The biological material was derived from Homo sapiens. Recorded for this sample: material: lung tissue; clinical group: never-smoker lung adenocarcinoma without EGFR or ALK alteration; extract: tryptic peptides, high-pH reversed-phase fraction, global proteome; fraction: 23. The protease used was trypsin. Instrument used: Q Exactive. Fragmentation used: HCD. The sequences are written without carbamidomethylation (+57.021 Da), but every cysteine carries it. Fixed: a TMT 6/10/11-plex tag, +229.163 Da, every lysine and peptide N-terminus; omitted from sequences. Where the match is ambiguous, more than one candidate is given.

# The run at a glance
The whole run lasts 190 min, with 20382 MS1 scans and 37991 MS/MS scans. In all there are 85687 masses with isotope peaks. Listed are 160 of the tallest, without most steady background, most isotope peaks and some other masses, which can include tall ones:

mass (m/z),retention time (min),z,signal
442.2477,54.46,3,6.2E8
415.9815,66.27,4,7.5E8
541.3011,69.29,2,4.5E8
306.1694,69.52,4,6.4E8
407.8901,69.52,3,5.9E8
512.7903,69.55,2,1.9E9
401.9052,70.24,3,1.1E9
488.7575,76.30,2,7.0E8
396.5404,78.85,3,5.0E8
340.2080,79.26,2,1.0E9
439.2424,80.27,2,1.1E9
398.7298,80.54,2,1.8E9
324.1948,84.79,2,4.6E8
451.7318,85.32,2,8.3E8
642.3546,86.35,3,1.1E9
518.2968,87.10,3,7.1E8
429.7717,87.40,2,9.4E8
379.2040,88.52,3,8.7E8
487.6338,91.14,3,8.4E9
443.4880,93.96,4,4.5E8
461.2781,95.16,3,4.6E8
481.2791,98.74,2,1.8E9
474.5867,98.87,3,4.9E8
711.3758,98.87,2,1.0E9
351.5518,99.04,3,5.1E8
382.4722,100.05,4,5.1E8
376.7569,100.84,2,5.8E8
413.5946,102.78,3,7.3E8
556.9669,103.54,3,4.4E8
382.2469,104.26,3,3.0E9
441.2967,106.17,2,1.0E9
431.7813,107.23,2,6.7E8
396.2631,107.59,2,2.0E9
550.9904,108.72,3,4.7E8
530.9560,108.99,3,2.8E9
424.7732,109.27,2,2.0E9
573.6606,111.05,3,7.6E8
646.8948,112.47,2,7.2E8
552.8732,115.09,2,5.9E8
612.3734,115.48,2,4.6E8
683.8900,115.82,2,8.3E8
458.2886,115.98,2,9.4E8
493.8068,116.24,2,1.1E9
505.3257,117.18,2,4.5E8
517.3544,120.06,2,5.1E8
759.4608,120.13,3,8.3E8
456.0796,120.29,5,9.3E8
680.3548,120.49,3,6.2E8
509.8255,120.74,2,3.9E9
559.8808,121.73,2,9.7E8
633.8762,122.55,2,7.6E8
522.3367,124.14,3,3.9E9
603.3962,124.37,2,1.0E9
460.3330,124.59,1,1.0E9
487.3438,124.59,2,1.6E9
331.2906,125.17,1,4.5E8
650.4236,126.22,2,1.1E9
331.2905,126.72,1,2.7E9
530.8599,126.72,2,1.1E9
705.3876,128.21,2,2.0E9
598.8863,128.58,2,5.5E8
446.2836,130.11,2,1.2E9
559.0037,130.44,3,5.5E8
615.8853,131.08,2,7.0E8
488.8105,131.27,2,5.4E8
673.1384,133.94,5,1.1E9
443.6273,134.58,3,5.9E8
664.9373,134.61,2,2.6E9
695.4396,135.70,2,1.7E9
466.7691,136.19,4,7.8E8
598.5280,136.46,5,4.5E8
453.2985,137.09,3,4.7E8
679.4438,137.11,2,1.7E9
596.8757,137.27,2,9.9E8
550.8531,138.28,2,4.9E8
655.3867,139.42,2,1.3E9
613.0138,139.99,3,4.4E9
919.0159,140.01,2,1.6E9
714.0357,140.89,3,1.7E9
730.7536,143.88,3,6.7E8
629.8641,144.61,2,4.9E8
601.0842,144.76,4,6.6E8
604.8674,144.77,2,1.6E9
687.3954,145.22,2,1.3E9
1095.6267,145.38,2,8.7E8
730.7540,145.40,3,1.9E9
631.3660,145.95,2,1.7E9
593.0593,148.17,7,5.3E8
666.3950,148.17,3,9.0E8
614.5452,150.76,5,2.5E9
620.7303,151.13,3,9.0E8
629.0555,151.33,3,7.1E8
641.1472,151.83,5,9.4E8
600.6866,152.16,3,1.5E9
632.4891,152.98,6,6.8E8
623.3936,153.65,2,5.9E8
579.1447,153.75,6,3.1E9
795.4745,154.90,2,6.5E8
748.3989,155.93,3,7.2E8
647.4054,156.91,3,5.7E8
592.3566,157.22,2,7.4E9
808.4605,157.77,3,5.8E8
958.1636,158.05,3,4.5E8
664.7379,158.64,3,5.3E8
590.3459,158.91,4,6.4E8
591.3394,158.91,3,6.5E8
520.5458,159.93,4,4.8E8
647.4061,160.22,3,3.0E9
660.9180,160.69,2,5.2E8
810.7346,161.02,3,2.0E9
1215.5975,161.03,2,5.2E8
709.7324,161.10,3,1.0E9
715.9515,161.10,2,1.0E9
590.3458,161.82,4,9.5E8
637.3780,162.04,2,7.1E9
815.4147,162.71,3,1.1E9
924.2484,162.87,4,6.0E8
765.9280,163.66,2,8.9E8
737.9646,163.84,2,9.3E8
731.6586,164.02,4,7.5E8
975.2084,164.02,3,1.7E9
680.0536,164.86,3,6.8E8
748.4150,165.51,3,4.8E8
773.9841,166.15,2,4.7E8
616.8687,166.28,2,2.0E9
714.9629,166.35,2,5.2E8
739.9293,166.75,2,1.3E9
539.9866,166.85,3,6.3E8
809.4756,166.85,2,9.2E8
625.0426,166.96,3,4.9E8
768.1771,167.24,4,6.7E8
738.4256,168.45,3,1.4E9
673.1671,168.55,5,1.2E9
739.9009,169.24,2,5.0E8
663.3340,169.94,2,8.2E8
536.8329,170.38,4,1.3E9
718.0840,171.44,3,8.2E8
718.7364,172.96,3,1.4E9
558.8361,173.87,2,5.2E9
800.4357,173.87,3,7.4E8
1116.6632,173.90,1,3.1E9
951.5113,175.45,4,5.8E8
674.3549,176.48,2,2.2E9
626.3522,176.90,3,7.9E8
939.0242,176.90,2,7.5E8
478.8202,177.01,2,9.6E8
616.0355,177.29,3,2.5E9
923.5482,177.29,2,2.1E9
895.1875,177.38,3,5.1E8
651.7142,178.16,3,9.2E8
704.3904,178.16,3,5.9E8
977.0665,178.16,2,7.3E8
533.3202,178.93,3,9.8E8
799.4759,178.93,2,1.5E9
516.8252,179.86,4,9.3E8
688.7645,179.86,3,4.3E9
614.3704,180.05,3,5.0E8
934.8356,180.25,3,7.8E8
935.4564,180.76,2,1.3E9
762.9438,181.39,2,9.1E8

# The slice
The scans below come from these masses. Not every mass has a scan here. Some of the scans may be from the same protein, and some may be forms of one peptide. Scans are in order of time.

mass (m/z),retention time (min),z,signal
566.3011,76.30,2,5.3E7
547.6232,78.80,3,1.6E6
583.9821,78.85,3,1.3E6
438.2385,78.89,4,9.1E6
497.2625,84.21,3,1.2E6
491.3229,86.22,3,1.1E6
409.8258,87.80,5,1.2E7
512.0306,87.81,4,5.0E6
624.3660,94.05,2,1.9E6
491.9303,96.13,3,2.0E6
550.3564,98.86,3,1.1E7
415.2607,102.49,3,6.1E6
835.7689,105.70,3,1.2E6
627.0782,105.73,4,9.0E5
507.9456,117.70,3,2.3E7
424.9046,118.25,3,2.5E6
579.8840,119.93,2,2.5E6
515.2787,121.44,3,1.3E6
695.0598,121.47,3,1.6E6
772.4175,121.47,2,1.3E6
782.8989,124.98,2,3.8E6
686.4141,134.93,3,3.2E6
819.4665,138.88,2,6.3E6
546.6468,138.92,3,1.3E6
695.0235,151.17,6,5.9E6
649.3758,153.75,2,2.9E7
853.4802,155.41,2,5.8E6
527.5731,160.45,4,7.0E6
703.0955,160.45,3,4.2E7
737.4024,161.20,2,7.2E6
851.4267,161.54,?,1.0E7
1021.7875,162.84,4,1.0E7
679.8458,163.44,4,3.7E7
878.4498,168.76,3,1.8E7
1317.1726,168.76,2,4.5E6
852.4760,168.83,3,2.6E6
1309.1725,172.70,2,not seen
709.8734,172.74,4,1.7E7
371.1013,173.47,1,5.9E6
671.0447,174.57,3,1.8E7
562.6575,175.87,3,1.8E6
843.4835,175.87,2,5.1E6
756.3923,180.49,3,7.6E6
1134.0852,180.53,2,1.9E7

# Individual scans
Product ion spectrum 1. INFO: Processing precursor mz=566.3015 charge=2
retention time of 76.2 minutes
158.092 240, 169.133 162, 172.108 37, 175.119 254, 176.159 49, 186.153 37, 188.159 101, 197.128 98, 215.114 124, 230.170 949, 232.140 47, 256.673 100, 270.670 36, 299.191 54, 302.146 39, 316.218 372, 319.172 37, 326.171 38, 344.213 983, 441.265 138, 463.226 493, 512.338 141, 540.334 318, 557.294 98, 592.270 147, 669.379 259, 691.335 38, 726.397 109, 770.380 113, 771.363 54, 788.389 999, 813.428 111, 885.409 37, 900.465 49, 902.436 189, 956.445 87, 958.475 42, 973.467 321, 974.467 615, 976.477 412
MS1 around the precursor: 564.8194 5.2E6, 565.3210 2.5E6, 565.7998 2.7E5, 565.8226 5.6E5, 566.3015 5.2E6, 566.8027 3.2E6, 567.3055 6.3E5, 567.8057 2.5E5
Possible sequences:
#1 NPVEGSSGR (confidence 0.99)
Assignments:
  175.119 y1
  232.140 y2
  319.172 y3
  463.226 y5
  592.270 y6
  691.335 y7
  788.389 y8
  344.213 b1
  441.265 b2
  540.334 b3
  669.379 b4
  726.397 b5
  813.428 b6
  900.465 b7
  158.092 y1-NH3
  215.114 y2-NH3
  302.146 y3-NH3
  770.380 y8-H2O
  771.363 y8-NH3
  316.218 a1
  512.338 a3
  557.294 precursor-H2O++
  169.133 PV-CO internal
  197.128 PV internal
  326.171 PVE internal
  230.170 whole tag

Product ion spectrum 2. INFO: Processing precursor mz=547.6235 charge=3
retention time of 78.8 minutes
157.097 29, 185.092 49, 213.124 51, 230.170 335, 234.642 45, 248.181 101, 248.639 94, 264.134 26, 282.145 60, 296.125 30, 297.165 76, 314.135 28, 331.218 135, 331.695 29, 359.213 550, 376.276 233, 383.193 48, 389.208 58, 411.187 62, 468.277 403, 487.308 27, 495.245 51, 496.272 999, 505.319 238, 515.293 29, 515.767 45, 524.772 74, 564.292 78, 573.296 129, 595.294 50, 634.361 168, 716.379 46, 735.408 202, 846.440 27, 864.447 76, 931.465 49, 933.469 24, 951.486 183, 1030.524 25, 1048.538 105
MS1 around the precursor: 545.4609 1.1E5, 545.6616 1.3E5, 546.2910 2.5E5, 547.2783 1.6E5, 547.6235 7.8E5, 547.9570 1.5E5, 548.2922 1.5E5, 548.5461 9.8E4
Possible sequences:
#1 EHPPSETEEK (confidence 0.99)
Assignments:
  376.276 y1
  505.319 y2
  634.361 y3
  735.408 y4
  864.447 y5
  951.486 y6
  1048.538 y7
  524.772 y7++
  573.296 y8++
  359.213 b1
  496.272 b2
  248.639 b2++
  297.165 b3++
  389.208 b5++
  487.308 y2-H2O
  846.440 y5-H2O
  933.469 y6-H2O
  1030.524 y7-H2O
  515.767 y7-H2O++
  564.292 y8-H2O++
  495.245 b7-H2O++
  331.218 a1
  468.277 a2
  157.097 PS-CO internal
  185.092 PS internal
  264.134 PPS-H2O internal
  282.145 PPS internal
  296.125 PSE-H2O internal
  314.135 PSE internal
  411.187 PPSE internal
  230.170 whole tag

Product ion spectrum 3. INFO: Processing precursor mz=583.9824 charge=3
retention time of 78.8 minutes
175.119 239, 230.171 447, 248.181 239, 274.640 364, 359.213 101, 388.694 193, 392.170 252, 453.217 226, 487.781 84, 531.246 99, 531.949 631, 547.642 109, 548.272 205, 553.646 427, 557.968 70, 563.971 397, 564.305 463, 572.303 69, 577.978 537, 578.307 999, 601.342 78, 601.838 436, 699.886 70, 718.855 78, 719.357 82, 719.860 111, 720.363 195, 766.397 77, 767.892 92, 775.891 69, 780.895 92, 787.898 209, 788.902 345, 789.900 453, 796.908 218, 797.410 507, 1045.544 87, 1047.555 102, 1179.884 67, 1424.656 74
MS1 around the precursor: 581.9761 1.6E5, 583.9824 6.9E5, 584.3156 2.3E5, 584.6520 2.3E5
Possible sequences:
#1 EKEELDRGCR (confidence 0.99)
Assignments:
  175.119 y1
  392.170 y3
  548.272 y4
  274.640 y4++
  388.694 y6++
  453.217 y7++
  359.213 b1
  487.781 b4++
  601.838 b6++
  531.246 y4-NH3
  699.886 b8-NH3++
  577.978 precursor-H2O+++
  578.307 precursor-NH3+++
  230.171 whole tag

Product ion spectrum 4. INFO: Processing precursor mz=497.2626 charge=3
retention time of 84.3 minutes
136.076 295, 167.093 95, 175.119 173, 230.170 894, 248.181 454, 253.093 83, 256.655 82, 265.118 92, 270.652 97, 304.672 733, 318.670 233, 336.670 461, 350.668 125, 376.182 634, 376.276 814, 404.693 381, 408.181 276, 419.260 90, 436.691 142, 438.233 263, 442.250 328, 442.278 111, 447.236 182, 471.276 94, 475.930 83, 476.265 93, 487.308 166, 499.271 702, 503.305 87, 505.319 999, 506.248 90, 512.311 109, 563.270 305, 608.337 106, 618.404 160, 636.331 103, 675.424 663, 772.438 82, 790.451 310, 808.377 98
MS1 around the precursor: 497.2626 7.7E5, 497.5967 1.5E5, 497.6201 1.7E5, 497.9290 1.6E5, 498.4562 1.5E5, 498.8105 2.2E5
Possible sequences:
#1 M[Oxidation]EGHDGIEK (confidence 0.99)
Assignments:
  376.276 y1
  505.319 y2
  618.404 y3
  675.424 y4
  790.451 y5
  506.248 b2
  563.270 b3
  350.668 b4++
  408.181 b5++
  436.691 b6++
  487.308 y2-H2O
  772.438 y5-H2O
  442.250 b2-CH4SO
  499.271 b3-CH4SO
  636.331 b4-CH4SO
  808.377 b6-CH4SO
  475.930 precursor-CH4SO+++
  230.170 whole tag
  476.265 precursor-CH4SO+++ M+1

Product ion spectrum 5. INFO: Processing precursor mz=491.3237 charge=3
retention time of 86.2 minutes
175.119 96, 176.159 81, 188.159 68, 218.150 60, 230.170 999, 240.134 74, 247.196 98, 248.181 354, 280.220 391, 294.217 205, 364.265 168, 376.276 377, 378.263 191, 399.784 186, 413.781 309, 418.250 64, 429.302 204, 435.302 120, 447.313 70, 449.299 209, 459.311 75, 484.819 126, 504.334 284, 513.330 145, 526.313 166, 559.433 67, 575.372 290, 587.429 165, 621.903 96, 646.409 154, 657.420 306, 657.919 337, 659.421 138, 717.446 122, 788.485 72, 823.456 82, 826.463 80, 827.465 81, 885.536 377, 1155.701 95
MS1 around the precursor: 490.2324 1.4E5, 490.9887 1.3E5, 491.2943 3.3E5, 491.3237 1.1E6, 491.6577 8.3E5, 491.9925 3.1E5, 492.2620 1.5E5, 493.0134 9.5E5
Possible sequences:
#1 KPAAAAGAK (confidence 0.99)
Assignments:
  376.276 y1
  447.313 y2
  504.334 y3
  575.372 y4
  646.409 y5
  717.446 y6
  788.485 y7
  885.536 y8
  587.429 b1
  294.217 b1++
  378.263 b3++
  413.781 b4++
  449.299 b5++
  484.819 b6++
  513.330 b7++
  429.302 y2-H2O
  559.433 a1
  240.134 PAA internal
  230.170 whole tag

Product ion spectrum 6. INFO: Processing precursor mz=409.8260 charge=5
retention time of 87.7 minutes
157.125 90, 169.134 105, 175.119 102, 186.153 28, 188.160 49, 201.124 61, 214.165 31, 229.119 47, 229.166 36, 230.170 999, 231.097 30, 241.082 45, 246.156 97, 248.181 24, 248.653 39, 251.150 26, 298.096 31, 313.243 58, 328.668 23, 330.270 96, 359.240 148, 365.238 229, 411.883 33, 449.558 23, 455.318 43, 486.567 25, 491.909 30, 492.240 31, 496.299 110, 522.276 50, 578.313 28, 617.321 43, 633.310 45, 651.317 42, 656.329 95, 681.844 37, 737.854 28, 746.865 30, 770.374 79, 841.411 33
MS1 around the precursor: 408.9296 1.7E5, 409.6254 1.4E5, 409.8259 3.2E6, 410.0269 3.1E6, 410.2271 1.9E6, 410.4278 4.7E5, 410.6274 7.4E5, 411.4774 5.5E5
Possible sequences:
#1 KPVEEYANCHLAR (confidence 0.99)
Assignments:
  175.119 y1
  246.156 y2
  359.240 y3
  496.299 y4
  248.653 y4++
  656.329 y5
  328.668 y5++
  770.374 y6
  841.411 y7
  230.170 whole tag

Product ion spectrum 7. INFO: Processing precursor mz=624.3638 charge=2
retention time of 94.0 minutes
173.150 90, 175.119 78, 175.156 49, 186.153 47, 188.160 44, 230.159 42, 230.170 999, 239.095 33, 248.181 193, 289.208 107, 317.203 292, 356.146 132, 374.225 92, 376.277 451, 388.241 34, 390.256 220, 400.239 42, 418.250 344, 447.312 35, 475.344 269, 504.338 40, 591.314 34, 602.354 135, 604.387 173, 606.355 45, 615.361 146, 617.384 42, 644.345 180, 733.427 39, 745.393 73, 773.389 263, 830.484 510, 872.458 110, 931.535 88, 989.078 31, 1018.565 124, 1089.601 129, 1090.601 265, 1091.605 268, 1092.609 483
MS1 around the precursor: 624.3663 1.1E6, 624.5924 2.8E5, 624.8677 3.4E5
Possible sequences:
#1 STPEEVK (confidence 0.99)
Assignments:
  376.277 y1
  475.344 y2
  604.387 y3
  733.427 y4
  830.484 y5
  931.535 y6
  317.203 b1
  418.250 b2
  644.345 b4
  773.389 b5
  872.458 b6
  400.239 b2-H2O
  289.208 a1
  390.256 a2
  745.393 a5
  615.361 precursor-H2O++
  356.146 PEE internal
  230.170 whole tag

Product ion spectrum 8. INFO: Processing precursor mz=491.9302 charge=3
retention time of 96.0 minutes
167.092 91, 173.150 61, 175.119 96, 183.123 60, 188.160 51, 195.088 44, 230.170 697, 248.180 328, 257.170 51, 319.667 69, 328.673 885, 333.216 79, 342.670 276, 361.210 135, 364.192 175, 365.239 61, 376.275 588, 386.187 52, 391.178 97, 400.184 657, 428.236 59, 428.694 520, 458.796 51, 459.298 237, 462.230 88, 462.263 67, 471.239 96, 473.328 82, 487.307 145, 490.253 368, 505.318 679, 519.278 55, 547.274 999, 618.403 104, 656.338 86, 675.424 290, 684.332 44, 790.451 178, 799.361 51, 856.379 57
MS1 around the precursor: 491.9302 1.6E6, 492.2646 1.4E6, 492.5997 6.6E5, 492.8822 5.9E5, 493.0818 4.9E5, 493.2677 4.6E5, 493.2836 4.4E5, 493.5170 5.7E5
Against scan 4, the neutral mass is about 16.00 Da lighter. Shared peaks include that scan's y1, y2, y3, y4 and y5. Moved by the same mass, divided by the ion's charge: scan 4's b2 to 490.253, b3 to 547.274, b4++ to 342.670, b5++ to 400.184, b6++ to 428.694.
Possible sequences:
#1 MEGHDGIEK (confidence 0.99)
Assignments:
  376.275 y1
  505.318 y2
  618.403 y3
  675.424 y4
  790.451 y5
  361.210 b1
  490.253 b2
  547.274 b3
  684.332 b4
  342.670 b4++
  799.361 b5
  400.184 b5++
  856.379 b6
  428.694 b6++
  487.307 y2-H2O
  391.178 b5-H2O++
  333.216 a1
  462.263 a2
  519.278 a3
  656.338 a4
  167.092 GH-CO internal
  195.088 GH internal
  230.170 whole tag

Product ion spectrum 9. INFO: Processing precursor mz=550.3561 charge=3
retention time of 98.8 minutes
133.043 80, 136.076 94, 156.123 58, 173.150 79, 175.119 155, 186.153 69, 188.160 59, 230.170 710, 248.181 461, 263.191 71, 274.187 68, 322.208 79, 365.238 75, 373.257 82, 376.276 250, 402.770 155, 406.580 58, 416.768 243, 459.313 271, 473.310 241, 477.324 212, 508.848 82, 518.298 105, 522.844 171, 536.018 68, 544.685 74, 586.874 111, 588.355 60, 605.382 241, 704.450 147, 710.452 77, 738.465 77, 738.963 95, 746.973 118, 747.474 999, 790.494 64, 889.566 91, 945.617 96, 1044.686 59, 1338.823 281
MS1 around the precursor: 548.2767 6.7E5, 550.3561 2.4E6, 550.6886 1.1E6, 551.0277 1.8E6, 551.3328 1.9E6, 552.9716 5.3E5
Possible sequences:
#1 SKGTLVQTK (confidence 0.99)
Assignments:
  376.276 y1
  477.324 y2
  605.382 y3
  704.450 y4
  416.768 b4++
  945.617 b5
  473.310 b5++
  1044.686 b6
  522.844 b6++
  586.874 b7++
  459.313 y2-H2O
  588.355 y3-NH3
  544.685 precursor-NH3+++
  230.170 whole tag

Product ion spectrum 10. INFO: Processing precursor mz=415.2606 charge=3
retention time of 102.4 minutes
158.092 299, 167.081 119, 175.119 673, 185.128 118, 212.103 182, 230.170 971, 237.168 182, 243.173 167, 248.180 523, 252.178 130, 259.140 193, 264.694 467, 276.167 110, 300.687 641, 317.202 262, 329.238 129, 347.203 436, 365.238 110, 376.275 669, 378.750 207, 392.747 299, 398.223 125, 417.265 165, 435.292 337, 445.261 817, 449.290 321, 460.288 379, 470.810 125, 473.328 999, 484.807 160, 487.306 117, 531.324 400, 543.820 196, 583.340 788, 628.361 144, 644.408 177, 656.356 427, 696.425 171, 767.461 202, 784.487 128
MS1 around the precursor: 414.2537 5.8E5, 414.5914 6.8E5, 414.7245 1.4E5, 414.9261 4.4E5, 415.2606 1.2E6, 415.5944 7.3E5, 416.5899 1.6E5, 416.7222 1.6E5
Possible sequences:
#1 VRDIAIATR (confidence 0.99)
Assignments:
  175.119 y1
  276.167 y2
  347.203 y3
  460.288 y4
  531.324 y5
  644.408 y6
  329.238 b1
  243.173 b2++
  300.687 b3++
  784.487 b5
  392.747 b5++
  449.290 b6++
  484.807 b7++
  158.092 y1-NH3
  259.140 y2-NH3
  583.340 b3-NH3
  696.425 b4-NH3
  767.461 b5-NH3
  185.128 IA internal
  230.170 whole tag

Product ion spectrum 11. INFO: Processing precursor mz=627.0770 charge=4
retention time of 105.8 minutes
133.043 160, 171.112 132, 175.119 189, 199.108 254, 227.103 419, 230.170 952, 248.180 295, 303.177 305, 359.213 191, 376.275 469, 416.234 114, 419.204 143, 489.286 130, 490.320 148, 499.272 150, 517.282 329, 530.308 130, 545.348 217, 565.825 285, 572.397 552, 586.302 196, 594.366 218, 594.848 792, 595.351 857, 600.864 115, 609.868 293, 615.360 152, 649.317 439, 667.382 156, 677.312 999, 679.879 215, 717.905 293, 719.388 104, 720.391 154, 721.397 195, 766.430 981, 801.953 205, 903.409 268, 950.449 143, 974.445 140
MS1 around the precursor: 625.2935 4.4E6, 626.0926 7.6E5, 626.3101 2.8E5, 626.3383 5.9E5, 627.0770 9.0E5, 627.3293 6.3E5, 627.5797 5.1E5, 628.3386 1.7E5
Possible sequences:
#1 EGTCPEAPTDECKPVK (confidence 0.99)
Assignments:
  376.275 y1
  572.397 y3
  545.348 y5++
  609.868 y6++
  667.382 y7++
  717.905 y8++
  766.430 y9++
  801.953 y10++
  359.213 b1
  416.234 b2
  517.282 b3
  677.312 b4
  903.409 b6
  974.445 b7
  600.864 y6-H2O++
  499.272 b3-H2O
  489.286 a3
  649.317 a4
  171.112 PT-CO internal
  199.108 PT internal
  227.103 PE internal
  133.043 immonium C(cam)
  230.170 whole tag

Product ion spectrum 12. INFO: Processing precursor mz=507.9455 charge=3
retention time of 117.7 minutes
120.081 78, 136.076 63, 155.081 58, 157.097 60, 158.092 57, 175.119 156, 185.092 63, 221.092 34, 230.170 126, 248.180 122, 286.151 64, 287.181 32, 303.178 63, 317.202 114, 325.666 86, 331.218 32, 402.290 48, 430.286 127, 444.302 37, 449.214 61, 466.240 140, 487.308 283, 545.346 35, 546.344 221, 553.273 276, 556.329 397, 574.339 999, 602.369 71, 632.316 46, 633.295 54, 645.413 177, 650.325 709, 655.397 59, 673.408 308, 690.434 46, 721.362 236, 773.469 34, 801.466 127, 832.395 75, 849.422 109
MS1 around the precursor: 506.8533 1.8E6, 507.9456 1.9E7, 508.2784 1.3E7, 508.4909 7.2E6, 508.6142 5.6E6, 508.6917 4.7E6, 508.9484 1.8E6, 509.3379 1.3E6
Possible sequences: no confident match

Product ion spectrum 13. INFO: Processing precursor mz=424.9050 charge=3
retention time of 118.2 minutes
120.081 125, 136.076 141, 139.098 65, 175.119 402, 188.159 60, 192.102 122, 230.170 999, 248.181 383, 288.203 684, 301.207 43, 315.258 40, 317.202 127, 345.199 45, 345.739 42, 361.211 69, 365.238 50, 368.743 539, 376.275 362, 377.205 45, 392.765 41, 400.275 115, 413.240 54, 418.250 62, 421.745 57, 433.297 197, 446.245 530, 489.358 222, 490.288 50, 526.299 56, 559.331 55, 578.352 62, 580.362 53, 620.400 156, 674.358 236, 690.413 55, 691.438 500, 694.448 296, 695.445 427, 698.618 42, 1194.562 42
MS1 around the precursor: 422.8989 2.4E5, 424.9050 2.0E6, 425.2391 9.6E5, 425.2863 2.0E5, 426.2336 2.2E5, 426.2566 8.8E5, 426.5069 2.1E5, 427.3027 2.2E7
Possible sequences: unknown

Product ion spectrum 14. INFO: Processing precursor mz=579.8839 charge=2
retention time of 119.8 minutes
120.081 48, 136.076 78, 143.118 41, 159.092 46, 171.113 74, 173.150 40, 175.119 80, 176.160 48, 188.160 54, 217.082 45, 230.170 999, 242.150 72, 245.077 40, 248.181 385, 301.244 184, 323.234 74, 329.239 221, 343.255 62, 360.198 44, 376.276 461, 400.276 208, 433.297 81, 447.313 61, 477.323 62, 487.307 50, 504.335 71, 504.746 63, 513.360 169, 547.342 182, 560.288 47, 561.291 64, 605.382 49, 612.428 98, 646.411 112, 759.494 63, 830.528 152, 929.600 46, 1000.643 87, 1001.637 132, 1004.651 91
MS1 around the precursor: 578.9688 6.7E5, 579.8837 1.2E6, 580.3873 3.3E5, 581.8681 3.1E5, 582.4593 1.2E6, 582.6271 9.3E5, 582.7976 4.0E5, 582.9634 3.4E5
Possible sequences:
#1 VALVNGK (confidence 0.99)
Assignments:
  376.276 y1
  433.297 y2
  547.342 y3
  646.411 y4
  759.494 y5
  830.528 y6
  329.239 b1
  400.276 b2
  513.360 b3
  612.428 b4
  301.244 a1
  230.170 whole tag

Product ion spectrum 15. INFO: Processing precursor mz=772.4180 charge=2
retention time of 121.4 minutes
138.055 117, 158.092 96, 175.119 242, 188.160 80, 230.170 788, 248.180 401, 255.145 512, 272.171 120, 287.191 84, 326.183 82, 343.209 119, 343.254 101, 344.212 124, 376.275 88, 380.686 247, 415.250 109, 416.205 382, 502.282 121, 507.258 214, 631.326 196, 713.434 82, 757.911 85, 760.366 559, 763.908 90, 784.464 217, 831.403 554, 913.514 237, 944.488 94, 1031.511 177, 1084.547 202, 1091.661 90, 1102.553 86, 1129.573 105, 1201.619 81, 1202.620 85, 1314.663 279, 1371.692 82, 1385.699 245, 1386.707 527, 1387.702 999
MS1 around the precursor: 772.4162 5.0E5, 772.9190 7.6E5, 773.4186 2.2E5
Possible sequences:
#1 GGASEEALSAVAPR (confidence 0.99)
Assignments:
  175.119 y1
  272.171 y2
  343.209 y3
  713.434 y7
  784.464 y8
  913.514 y9
  1129.573 y11
  287.191 b1
  344.212 b2
  415.250 b3
  502.282 b4
  631.326 b5
  760.366 b6
  831.403 b7
  944.488 b8
  1031.511 b9
  1102.553 b10
  1201.619 b11
  158.092 y1-NH3
  255.145 y2-NH3
  326.183 y3-NH3
  1084.547 b10-H2O
  763.908 precursor-NH3++
  230.170 whole tag
  1202.620 b11 M+1

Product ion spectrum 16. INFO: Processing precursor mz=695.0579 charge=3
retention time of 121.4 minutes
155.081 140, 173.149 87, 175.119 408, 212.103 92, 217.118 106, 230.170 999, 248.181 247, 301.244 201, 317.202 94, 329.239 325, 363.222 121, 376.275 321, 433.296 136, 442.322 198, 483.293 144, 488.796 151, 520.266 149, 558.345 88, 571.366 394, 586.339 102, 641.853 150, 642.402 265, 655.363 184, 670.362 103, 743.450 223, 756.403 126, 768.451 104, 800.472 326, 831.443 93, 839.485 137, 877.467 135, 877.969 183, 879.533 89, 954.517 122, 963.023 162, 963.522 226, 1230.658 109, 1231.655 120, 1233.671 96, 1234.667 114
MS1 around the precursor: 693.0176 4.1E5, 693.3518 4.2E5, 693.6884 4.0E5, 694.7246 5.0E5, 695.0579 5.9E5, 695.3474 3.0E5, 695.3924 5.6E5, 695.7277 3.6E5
Possible sequences:
#1 VLEATGPGGSQAINNLRR picked at isotope +1 (confidence 0.90)
Assignments:
  175.119 y1
  558.345 y4
  641.853 y12++
  670.362 y13++
  756.403 y15++
  877.467 y17++
  329.239 b1
  442.322 b2
  571.366 b3
  642.402 b4
  743.450 b5
  800.472 b6
  655.363 y5-NH3
  768.451 y6-NH3
  839.485 y7-NH3
  301.244 a1
  155.081 GP internal
  212.103 GPG internal
  230.170 whole tag
  877.969 y17++ M+1

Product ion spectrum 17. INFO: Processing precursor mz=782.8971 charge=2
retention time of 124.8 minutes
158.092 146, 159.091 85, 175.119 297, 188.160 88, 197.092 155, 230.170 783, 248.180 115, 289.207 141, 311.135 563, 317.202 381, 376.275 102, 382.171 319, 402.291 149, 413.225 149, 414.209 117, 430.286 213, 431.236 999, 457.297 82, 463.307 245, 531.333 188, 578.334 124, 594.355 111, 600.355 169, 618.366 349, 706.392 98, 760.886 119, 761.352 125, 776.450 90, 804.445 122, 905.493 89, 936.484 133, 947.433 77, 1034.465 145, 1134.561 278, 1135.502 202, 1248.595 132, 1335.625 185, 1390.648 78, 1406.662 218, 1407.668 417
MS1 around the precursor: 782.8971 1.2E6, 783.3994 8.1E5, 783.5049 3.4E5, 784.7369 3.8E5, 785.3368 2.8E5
Possible sequences:
#1 SLTSWTNDQGAR (confidence 0.99)
Assignments:
  175.119 y1
  431.236 y4
  761.352 y7
  947.433 y8
  1034.465 y9
  1135.502 y10
  1248.595 y11
  317.202 b1
  430.286 b2
  531.333 b3
  618.366 b4
  804.445 b5
  905.493 b6
  1134.561 b8
  158.092 y1-NH3
  413.225 y4-H2O
  414.209 y4-NH3
  600.355 b4-H2O
  289.207 a1
  402.291 a2
  776.450 a5
  159.091 immonium W
  230.170 whole tag

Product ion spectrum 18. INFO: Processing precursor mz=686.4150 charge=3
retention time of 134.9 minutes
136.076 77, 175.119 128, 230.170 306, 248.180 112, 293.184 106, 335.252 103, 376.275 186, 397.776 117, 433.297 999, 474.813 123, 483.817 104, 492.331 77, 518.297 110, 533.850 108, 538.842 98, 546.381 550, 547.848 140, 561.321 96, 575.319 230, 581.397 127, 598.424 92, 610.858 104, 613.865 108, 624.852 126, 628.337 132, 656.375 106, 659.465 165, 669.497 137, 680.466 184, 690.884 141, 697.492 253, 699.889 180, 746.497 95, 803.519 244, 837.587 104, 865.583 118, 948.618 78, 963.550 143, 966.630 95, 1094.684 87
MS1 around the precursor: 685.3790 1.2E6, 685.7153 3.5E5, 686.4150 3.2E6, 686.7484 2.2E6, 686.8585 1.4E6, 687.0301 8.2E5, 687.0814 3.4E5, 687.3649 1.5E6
Possible sequences:
#1 RLVVPATQCGSLIGK (confidence 0.99)
Assignments:
  376.275 y1
  433.297 y2
  546.381 y3
  659.465 y4
  746.497 y5
  803.519 y6
  963.550 y7
  598.424 b3
  697.492 b4
  397.776 b5++
  865.583 b6
  966.630 b7
  483.817 b7++
  1094.684 b8
  547.848 b8++
  656.375 b10++
  699.889 b11++
  581.397 b3-NH3
  680.466 b4-NH3
  948.618 b7-H2O
  474.813 b7-H2O++
  538.842 b8-H2O++
  690.884 b11-H2O++
  669.497 a4
  837.587 a6
  230.170 whole tag

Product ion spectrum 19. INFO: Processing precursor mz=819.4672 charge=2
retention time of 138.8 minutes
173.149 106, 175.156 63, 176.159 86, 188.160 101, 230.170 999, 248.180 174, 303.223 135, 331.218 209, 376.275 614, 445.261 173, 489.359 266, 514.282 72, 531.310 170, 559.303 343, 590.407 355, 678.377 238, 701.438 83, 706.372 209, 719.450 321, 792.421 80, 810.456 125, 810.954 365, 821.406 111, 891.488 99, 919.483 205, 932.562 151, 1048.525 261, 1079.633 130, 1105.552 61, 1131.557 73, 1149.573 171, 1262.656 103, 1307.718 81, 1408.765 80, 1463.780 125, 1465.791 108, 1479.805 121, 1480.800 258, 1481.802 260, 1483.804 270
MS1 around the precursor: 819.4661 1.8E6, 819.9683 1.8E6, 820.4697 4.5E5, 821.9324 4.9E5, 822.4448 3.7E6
Possible sequences:
#1 TNNFNVETLK (confidence 0.99)
Assignments:
  376.275 y1
  489.359 y2
  590.407 y3
  719.450 y4
  932.562 y6
  1079.633 y7
  1307.718 y9
  331.218 b1
  445.261 b2
  559.303 b3
  706.372 b4
  919.483 b6
  1048.525 b7
  1149.573 b8
  1262.656 b9
  701.438 y4-H2O
  1131.557 b8-H2O
  303.223 a1
  531.310 a3
  678.377 a4
  891.488 a6
  810.456 precursor-H2O++
  810.954 precursor-NH3++
  230.170 whole tag

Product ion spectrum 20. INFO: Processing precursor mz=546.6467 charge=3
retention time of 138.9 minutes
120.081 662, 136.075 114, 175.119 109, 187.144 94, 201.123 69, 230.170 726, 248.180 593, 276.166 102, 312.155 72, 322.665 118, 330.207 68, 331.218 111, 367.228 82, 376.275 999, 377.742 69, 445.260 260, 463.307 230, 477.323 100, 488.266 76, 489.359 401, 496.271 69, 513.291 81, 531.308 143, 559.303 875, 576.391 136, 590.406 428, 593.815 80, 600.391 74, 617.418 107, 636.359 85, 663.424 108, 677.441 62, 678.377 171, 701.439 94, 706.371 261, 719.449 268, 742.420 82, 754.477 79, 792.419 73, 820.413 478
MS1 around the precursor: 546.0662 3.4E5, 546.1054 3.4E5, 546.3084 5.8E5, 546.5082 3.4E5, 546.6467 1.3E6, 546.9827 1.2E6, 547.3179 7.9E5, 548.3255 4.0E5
Same neutral mass as scan 19, in a different charge state and at about the same time. Shared peaks include scan 19's b1, b2, b3, b4, y1, y2, y3 and y4.
Possible sequences:
#1 TNNFNVETLK (confidence 0.99)
Assignments:
  376.275 y1
  489.359 y2
  590.406 y3
  719.449 y4
  331.218 b1
  445.260 b2
  559.303 b3
  706.371 b4
  820.413 b5
  701.439 y4-H2O
  531.308 a3
  678.377 a4
  792.419 a5
  120.081 immonium F
  230.170 whole tag

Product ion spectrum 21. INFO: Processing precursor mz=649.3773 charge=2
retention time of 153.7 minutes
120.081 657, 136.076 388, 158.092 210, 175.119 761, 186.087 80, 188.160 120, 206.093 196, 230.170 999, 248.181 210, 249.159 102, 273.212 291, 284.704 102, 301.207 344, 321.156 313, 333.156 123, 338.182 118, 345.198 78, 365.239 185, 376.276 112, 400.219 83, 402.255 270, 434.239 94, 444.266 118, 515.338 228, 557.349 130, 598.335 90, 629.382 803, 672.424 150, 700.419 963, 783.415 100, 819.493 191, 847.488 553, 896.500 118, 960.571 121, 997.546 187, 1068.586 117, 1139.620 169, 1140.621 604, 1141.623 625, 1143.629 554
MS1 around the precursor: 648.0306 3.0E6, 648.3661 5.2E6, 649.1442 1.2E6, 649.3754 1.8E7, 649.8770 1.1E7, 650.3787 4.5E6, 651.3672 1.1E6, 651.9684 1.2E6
Possible sequences:
#1 ATLNAFLYR (confidence 0.99)
Assignments:
  175.119 y1
  338.182 y2
  598.335 y4
  783.415 y6
  896.500 y7
  997.546 y8
  301.207 b1
  402.255 b2
  515.338 b3
  629.382 b4
  700.419 b5
  847.488 b6
  960.571 b7
  158.092 y1-NH3
  321.156 y2-NH3
  434.239 y3-NH3
  273.212 a1
  672.424 a5
  819.493 a6
  186.087 NA internal
  333.156 NAF internal
  400.219 TLNA internal
  120.081 immonium F
  136.076 immonium Y
  230.170 whole tag

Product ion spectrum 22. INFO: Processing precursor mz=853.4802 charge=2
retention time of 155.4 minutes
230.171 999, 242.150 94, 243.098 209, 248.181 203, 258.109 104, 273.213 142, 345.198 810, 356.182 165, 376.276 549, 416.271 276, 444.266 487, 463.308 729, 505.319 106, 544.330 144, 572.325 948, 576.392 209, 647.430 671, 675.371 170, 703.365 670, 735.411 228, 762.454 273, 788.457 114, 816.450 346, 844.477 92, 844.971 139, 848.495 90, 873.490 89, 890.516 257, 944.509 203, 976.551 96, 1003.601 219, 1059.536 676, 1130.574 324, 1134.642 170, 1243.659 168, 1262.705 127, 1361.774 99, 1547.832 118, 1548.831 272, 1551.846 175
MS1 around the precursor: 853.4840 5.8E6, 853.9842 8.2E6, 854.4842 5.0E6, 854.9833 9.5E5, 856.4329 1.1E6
Possible sequences:
#1 DVQMLQDAISK (confidence 0.99)
Assignments:
  376.276 y1
  463.308 y2
  576.392 y3
  647.430 y4
  762.454 y5
  890.516 y6
  1003.601 y7
  1134.642 y8
  1262.705 y9
  1361.774 y10
  345.198 b1
  444.266 b2
  572.325 b3
  703.365 b4
  816.450 b5
  944.509 b6
  1059.536 b7
  1130.574 b8
  1243.659 b9
  873.490 y6-NH3
  416.271 a2
  544.330 a3
  675.371 a4
  788.457 a5
  844.477 precursor-H2O++
  844.971 precursor-NH3++
  242.150 LQ internal
  230.171 whole tag

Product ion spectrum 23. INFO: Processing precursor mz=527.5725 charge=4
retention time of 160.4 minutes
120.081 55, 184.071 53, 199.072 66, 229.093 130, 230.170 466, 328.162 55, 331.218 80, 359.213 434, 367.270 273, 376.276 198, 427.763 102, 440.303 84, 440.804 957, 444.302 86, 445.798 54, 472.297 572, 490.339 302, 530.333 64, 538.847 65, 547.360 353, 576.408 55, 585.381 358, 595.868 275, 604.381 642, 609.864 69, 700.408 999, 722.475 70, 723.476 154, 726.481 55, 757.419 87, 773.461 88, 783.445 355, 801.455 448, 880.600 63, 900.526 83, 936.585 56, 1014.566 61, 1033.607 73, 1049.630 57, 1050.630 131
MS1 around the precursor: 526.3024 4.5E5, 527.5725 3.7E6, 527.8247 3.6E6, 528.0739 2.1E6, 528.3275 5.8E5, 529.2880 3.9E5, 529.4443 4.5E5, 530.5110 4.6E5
Possible sequences:
#1 ELLDTVNNVFKK (confidence 0.99)
Assignments:
  376.276 y1
  367.270 y2++
  880.600 y3
  440.804 y3++
  490.339 y4++
  547.360 y5++
  604.381 y6++
  359.213 b1
  472.297 b2
  585.381 b3
  700.408 b4
  801.455 b5
  900.526 b6
  1014.566 b7
  538.847 y5-NH3++
  595.868 y6-NH3++
  783.445 b5-H2O
  331.218 a1
  444.302 a2
  773.461 a5
  229.093 NN internal
  328.162 VNN internal
  120.081 immonium F
  230.170 whole tag

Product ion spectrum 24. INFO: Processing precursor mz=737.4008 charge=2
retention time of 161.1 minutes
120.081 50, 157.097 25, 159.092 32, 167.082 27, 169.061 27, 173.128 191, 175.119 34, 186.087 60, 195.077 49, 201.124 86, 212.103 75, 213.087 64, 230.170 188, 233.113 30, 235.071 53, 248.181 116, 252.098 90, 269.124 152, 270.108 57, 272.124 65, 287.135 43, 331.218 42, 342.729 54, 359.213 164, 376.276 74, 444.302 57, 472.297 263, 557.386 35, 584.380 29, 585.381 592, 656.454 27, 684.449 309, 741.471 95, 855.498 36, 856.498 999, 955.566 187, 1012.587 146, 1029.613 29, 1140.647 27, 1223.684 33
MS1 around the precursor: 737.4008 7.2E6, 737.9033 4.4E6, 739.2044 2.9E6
Possible sequences:
#1 EILVGDVGQTVD (confidence 0.99)
Assignments:
  233.113 y2
  359.213 b1
  472.297 b2
  585.381 b3
  684.449 b4
  741.471 b5
  856.498 b6
  955.566 b7
  1012.587 b8
  1140.647 b9
  1223.684 b10-H2O
  331.218 a1
  444.302 a2
  557.386 a3
  656.454 a4
  157.097 VG internal
  173.128 TV-CO internal
  186.087 GQ internal
  201.124 TV internal
  269.124 GQT-H2O internal
  272.124 VGD internal
  287.135 GQT internal
  230.170 whole tag

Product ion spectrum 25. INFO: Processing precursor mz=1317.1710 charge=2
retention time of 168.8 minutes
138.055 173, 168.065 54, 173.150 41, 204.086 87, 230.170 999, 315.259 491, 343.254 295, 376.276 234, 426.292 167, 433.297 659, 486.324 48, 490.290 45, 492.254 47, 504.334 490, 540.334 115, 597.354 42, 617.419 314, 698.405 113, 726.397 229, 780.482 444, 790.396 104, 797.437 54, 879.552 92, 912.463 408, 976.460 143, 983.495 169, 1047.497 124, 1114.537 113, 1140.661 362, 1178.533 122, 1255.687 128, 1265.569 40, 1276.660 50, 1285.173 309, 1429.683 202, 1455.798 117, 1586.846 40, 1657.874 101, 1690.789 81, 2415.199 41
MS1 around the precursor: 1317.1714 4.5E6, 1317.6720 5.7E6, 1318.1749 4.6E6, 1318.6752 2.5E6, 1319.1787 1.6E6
Possible sequences:
#1 IM[Oxidation]NGEADAMSLDGGFVYIAGK (confidence 0.99)
Assignments:
  376.276 y1
  433.297 y2
  504.334 y3
  617.419 y4
  780.482 y5
  879.552 y6
  1140.661 y9
  1255.687 y10
  1455.798 y12
  1586.846 y13
  1657.874 y14
  343.254 b1
  490.290 b2
  790.396 b5
  976.460 b7
  1047.497 b8
  1178.533 b9
  1265.569 b10
  486.324 y3-H2O
  426.292 b2-CH4SO
  540.334 b3-CH4SO
  597.354 b4-CH4SO
  726.397 b5-CH4SO
  797.437 b6-CH4SO
  912.463 b7-CH4SO
  983.495 b8-CH4SO
  1114.537 b9-CH4SO
  1429.683 b12-CH4SO
  1690.789 b15-CH4SO
  315.259 a1
  1285.173 precursor-CH4SO++
  230.170 whole tag

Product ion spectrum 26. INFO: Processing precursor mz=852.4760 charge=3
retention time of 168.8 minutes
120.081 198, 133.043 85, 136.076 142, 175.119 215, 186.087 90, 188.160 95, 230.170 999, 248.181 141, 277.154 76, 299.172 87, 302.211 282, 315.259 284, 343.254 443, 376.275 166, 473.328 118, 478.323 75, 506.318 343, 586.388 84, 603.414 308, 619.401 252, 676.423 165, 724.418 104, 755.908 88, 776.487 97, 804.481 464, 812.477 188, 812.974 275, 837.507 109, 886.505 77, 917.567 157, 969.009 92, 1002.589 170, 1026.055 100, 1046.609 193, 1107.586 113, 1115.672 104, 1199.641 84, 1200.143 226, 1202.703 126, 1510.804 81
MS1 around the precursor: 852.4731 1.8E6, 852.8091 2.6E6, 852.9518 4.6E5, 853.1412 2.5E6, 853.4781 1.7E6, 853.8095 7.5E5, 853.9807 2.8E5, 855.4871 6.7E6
Possible sequences:
#1 IYLGQLECFSLGNLDAKR (confidence 0.99)
Assignments:
  175.119 y1
  603.414 y3
  302.211 y3++
  1002.589 y7
  1115.672 y8
  1202.703 y9
  969.009 y15++
  343.254 b1
  506.318 b2
  619.401 b3
  676.423 b4
  804.481 b5
  917.567 b6
  1046.609 b7
  586.388 y3-NH3
  315.259 a1
  478.323 a2
  776.487 a5
  186.087 GQ internal
  277.154 YL internal
  299.172 LGQ internal
  120.081 immonium F
  133.043 immonium C(cam)
  136.076 immonium Y
  230.170 whole tag

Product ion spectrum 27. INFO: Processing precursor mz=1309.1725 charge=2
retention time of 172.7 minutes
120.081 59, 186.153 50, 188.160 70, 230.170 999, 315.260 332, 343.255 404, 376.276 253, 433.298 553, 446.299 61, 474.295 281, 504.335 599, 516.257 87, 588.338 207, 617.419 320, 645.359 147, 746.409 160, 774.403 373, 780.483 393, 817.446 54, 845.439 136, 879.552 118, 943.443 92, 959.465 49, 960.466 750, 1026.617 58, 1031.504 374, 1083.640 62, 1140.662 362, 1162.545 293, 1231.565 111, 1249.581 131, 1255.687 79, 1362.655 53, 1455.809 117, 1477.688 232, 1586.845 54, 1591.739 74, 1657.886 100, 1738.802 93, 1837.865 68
Relative to scan 25, this peptide measures about 16.00 Da lighter. Shared peaks include that scan's y4, y5, y6, y9, y10, y12, y13 and y14. Moved by the same mass: that scan's b2 to 474.295, b5 to 774.403, b7 to 960.466, b8 to 1031.504, b9 to 1162.545.
Possible sequences:
#1 IMNGEADAMSLDGGFVYIAGK (confidence 0.99)
Assignments:
  376.276 y1
  433.298 y2
  504.335 y3
  617.419 y4
  780.483 y5
  879.552 y6
  1026.617 y7
  1083.640 y8
  1140.662 y9
  1255.687 y10
  1455.809 y12
  1586.845 y13
  1657.886 y14
  343.255 b1
  474.295 b2
  588.338 b3
  645.359 b4
  774.403 b5
  845.439 b6
  960.466 b7
  1031.504 b8
  1162.545 b9
  1249.581 b10
  1362.655 b11
  1477.688 b12
  1591.739 b14
  1738.802 b15
  1837.865 b16
  943.443 b7-NH3
  1231.565 b10-H2O
  315.260 a1
  446.299 a2
  746.409 a5
  817.446 a6
  120.081 immonium F
  230.170 whole tag

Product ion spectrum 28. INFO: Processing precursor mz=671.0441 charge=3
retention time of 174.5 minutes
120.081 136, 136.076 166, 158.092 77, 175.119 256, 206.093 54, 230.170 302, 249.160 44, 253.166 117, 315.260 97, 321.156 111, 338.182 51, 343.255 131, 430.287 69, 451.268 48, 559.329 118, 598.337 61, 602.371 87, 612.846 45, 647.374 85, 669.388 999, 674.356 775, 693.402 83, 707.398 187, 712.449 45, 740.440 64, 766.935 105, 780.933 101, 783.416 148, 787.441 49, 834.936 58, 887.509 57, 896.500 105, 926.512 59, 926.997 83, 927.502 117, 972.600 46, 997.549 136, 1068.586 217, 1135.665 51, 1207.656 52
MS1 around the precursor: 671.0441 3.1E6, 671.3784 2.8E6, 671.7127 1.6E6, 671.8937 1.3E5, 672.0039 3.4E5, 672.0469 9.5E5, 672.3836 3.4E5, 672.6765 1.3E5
Relative to scan 21, the neutral mass is about 713.37 Da heavier. The peaks in common include scan 21's y1, y2, y4, y6, y7 and y8.
Possible sequences:
#1 ISEDLRATLNAFLYR (confidence 0.99)
Assignments:
  175.119 y1
  338.182 y2
  451.268 y3
  598.337 y4
  783.416 y6
  896.500 y7
  997.549 y8
  1068.586 y9
  612.846 y10++
  669.388 y11++
  834.936 y14++
  343.255 b1
  430.287 b2
  559.329 b3
  674.356 b4
  787.441 b5
  707.398 b11++
  780.933 b12++
  158.092 y1-NH3
  321.156 y2-NH3
  1207.656 y10-NH3
  926.512 b6-NH3
  315.260 a1
  120.081 immonium F
  136.076 immonium Y
  230.170 whole tag

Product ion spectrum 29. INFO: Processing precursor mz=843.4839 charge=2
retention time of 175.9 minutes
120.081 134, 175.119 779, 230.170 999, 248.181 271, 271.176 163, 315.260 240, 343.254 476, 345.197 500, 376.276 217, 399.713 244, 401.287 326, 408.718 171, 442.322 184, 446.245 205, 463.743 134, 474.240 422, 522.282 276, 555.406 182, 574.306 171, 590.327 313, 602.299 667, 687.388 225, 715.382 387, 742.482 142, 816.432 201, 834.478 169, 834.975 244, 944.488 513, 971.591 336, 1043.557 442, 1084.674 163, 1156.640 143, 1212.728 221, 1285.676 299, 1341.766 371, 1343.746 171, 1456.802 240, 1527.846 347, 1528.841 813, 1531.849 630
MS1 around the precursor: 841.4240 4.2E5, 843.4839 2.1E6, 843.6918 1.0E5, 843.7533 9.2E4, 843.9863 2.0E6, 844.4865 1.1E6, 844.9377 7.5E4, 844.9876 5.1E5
Possible sequences:
#1 DEQITQVLELLR (confidence 0.99)
Assignments:
  175.119 y1
  401.287 y3
  742.482 y6
  971.591 y8
  1084.674 y9
  1212.728 y10
  1341.766 y11
  345.197 b1
  474.240 b2
  602.299 b3
  715.382 b4
  816.432 b5
  944.488 b6
  1043.557 b7
  1156.640 b8
  1285.676 b9
  271.176 y2-NH3
  446.245 a2
  574.306 a3
  687.388 a4
  834.478 precursor-H2O++
  834.975 precursor-NH3++
  230.170 whole tag

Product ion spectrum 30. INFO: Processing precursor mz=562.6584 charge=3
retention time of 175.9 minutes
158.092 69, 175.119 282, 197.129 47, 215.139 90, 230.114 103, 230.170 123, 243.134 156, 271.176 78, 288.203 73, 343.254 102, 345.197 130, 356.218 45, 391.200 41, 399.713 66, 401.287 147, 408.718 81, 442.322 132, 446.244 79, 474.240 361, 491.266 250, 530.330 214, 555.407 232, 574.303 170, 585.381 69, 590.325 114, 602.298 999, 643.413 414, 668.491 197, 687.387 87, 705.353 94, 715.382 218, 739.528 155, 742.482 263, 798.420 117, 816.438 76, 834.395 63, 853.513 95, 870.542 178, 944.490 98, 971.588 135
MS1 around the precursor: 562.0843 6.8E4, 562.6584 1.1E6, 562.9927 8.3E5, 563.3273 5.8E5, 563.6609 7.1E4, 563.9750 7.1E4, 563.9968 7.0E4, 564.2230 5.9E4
Same neutral mass as scan 29, at another charge and at about the same time. Shared peaks include that scan's b3, b4, b5, b6, y1, y3, y6 and y8.
Possible sequences:
#1 DEQITQVLELLR (confidence 0.99)
Assignments:
  175.119 y1
  288.203 y2
  401.287 y3
  530.330 y4
  643.413 y5
  742.482 y6
  870.542 y7
  971.588 y8
  345.197 b1
  474.240 b2
  602.298 b3
  715.382 b4
  816.438 b5
  944.490 b6
  158.092 y1-NH3
  271.176 y2-NH3
  853.513 y7-NH3
  798.420 b5-H2O
  446.244 a2
  574.303 a3
  687.387 a4
  197.129 IT-H2O internal
  215.139 IT internal
  230.114 TQ internal
  243.134 LE internal
  356.218 LEL internal
  230.170 whole tag

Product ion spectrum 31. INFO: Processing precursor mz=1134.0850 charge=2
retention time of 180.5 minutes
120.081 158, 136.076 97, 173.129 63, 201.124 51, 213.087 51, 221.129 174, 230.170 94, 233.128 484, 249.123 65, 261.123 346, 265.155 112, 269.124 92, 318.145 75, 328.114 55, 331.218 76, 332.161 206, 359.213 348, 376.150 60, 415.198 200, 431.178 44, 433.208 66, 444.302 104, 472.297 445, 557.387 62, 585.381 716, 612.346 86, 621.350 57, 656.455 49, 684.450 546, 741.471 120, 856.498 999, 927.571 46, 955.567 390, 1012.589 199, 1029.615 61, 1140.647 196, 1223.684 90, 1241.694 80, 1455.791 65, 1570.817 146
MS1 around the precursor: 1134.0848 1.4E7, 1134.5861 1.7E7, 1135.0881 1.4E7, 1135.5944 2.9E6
Relative to scan 24, the neutral mass is about 793.37 Da heavier. The peaks in common include that scan's b2, b3, b4, b5, b6, b7, b8 and b9.
Possible sequences:
#1 EILVGDVGQTVDDPYATFV (confidence 0.99)
Assignments:
  265.155 y2
  359.213 b1
  472.297 b2
  585.381 b3
  684.450 b4
  741.471 b5
  856.498 b6
  955.567 b7
  1012.589 b8
  1140.647 b9
  1241.694 b10
  1455.791 b12
  1570.817 b13
  1223.684 b10-H2O
  331.218 a1
  444.302 a2
  557.387 a3
  656.455 a4
  927.571 a7
  173.129 TV-CO internal
  201.124 TV internal
  213.087 DP internal
  221.129 TF-CO internal
  233.128 PY-CO internal
  249.123 TF internal
  261.123 PY internal
  328.114 DDP internal
  332.161 PYA internal
  376.150 DPY internal
  431.178 TVDD internal
  433.208 PYAT internal
  120.081 immonium F
  136.076 immonium Y
  230.170 whole tag

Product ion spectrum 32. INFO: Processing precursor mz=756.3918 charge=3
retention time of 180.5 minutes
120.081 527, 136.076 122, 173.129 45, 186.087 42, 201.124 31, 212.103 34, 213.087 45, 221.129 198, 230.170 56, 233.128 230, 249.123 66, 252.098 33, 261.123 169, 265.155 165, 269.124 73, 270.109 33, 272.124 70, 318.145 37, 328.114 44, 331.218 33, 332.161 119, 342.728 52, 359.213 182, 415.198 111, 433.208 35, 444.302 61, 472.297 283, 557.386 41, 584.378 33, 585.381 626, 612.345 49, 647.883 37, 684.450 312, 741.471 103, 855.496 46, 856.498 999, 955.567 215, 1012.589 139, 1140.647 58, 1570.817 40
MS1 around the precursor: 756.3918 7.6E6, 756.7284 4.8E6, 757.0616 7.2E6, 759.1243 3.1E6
Same neutral mass as scan 31, at another charge and at about the same time. Recurring here: scan 31's b4, b5, b6, b7, b8, b9, b13 and y2.
Possible sequences:
#1 EILVGDVGQTVDDPYATFV (confidence 0.99)
Assignments:
  265.155 y2
  359.213 b1
  472.297 b2
  585.381 b3
  684.450 b4
  741.471 b5
  856.498 b6
  955.567 b7
  1012.589 b8
  1140.647 b9
  1570.817 b13
  331.218 a1
  444.302 a2
  557.386 a3
  173.129 TV-CO internal
  186.087 GQ internal
  201.124 TV internal
  213.087 DP internal
  221.129 TF-CO internal
  233.128 PY-CO internal
  249.123 TF internal
  261.123 PY internal
  272.124 VGD internal
  328.114 DDP internal
  332.161 PYA internal
  433.208 PYAT internal
  120.081 immonium F
  136.076 immonium Y
  230.170 whole tag

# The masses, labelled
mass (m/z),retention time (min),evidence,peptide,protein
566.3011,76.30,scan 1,NPVEGSSGR,PCBP1
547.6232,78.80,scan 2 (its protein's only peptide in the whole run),EHPPSETEEK,MLYCD (rests on one peptide)
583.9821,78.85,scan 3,EKEELDRGCR,CDC37
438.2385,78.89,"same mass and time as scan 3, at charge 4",EKEELDRGCR,CDC37
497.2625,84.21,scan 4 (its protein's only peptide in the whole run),M[Oxidation]EGHDGIEK,DTX3L (rests on one peptide)
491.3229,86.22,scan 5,KPAAAAGAK,H1-4
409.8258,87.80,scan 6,KPVEEYANCHLAR,TF
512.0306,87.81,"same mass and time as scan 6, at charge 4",KPVEEYANCHLAR,TF
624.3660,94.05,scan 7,STPEEVK,CFL1
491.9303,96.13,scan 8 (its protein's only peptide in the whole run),MEGHDGIEK,DTX3L (rests on one peptide)
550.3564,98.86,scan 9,SKGTLVQTK,H1-4 (or a close relative)
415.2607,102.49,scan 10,VRDIAIATR,ATAD3A (or a close relative)
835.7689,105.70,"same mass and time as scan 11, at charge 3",EGTCPEAPTDECKPVK,TF
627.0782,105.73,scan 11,EGTCPEAPTDECKPVK,TF
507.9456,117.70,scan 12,unassigned,-
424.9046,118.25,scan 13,unassigned,-
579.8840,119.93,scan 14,VALVNGK,a variant or close relative of ZC3HAV1
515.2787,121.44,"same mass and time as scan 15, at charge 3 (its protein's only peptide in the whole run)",GGASEEALSAVAPR,SYNJ2 (rests on one peptide)
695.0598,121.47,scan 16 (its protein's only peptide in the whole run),VLEATGPGGSQAINNLRR picked at isotope +1,CEP131 (rests on one peptide)
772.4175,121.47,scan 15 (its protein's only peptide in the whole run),GGASEEALSAVAPR,SYNJ2 (rests on one peptide)
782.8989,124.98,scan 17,SLTSWTNDQGAR,ZC3HAV1
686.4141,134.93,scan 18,RLVVPATQCGSLIGK,PCBP1
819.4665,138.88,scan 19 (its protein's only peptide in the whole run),TNNFNVETLK,GYS1 (or a close relative) (rests on one peptide)
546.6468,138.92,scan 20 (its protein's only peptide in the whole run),TNNFNVETLK,GYS1 (or a close relative) (rests on one peptide)
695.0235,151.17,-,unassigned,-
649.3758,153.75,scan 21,ATLNAFLYR,ATAD3A (or a close relative)
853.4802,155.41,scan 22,DVQMLQDAISK,CDC37
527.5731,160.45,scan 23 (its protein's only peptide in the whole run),ELLDTVNNVFKK,PDCD10 (rests on one peptide)
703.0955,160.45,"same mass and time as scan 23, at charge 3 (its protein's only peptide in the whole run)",ELLDTVNNVFKK,PDCD10 (rests on one peptide)
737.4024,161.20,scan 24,EILVGDVGQTVD,CFL1
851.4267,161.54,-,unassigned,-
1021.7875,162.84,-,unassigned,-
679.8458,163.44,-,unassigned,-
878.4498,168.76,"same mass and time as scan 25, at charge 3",IM[Oxidation]NGEADAMSLDGGFVYIAGK,TF
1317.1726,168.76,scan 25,IM[Oxidation]NGEADAMSLDGGFVYIAGK,TF
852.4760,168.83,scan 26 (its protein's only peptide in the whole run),IYLGQLECFSLGNLDAKR,GMDS (rests on one peptide)
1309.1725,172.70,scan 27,IMNGEADAMSLDGGFVYIAGK,TF
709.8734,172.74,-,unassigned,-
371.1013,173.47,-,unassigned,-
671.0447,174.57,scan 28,ISEDLRATLNAFLYR,ATAD3A (or a close relative)
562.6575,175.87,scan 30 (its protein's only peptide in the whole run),DEQITQVLELLR,GIMAP8 (rests on one peptide)
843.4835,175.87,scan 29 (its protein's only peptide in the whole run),DEQITQVLELLR,GIMAP8 (rests on one peptide)
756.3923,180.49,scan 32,EILVGDVGQTVDDPYATFV,CFL1
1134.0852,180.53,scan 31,EILVGDVGQTVDDPYATFV,CFL1

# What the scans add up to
- Scans 1 and 18: 2 peptides of Poly(rC)-binding protein 1 (PCBP1, Q15365). These scans cover residues 101-115 and 317-325 of its 356 residues.
- Scans 3 and 22: 2 peptides of Hsp90 co-chaperone Cdc37 (CDC37, Q16543). These scans cover residues 46-55 and 313-323 of its 378 residues.
- Scans 5 and 9: 2 peptides of Histone H1.4 (H1-4, P10412). These scans cover residues 89-97 and 160-168 of its 219 residues. 1 of the peptides could also come from a close relative.
- Scans 6, 11, 25 and 27: 3 peptides of Serotransferrin (TF, P02787). These scans cover residues 347-362, 400-420 and 588-600 of its 698 residues.
- Scans 7, 24, 31 and 32: 3 peptides of Cofilin-1 (CFL1, P23528). These scans cover residues 24-30 and 54-72 of its 166 residues.
- Scans 10, 21 and 28: 3 peptides of ATPase family AAA domain-containing protein 3A (ATAD3A, Q9NVI7). These scans cover residues 328-336 and 425-439 of its 586 residues. Each could also come from a close relative.
- Scans 14 and 17: 2 peptides of Zinc finger CCCH-type antiviral protein 1 (ZC3HAV1, Q7Z2W4) or of its close relatives.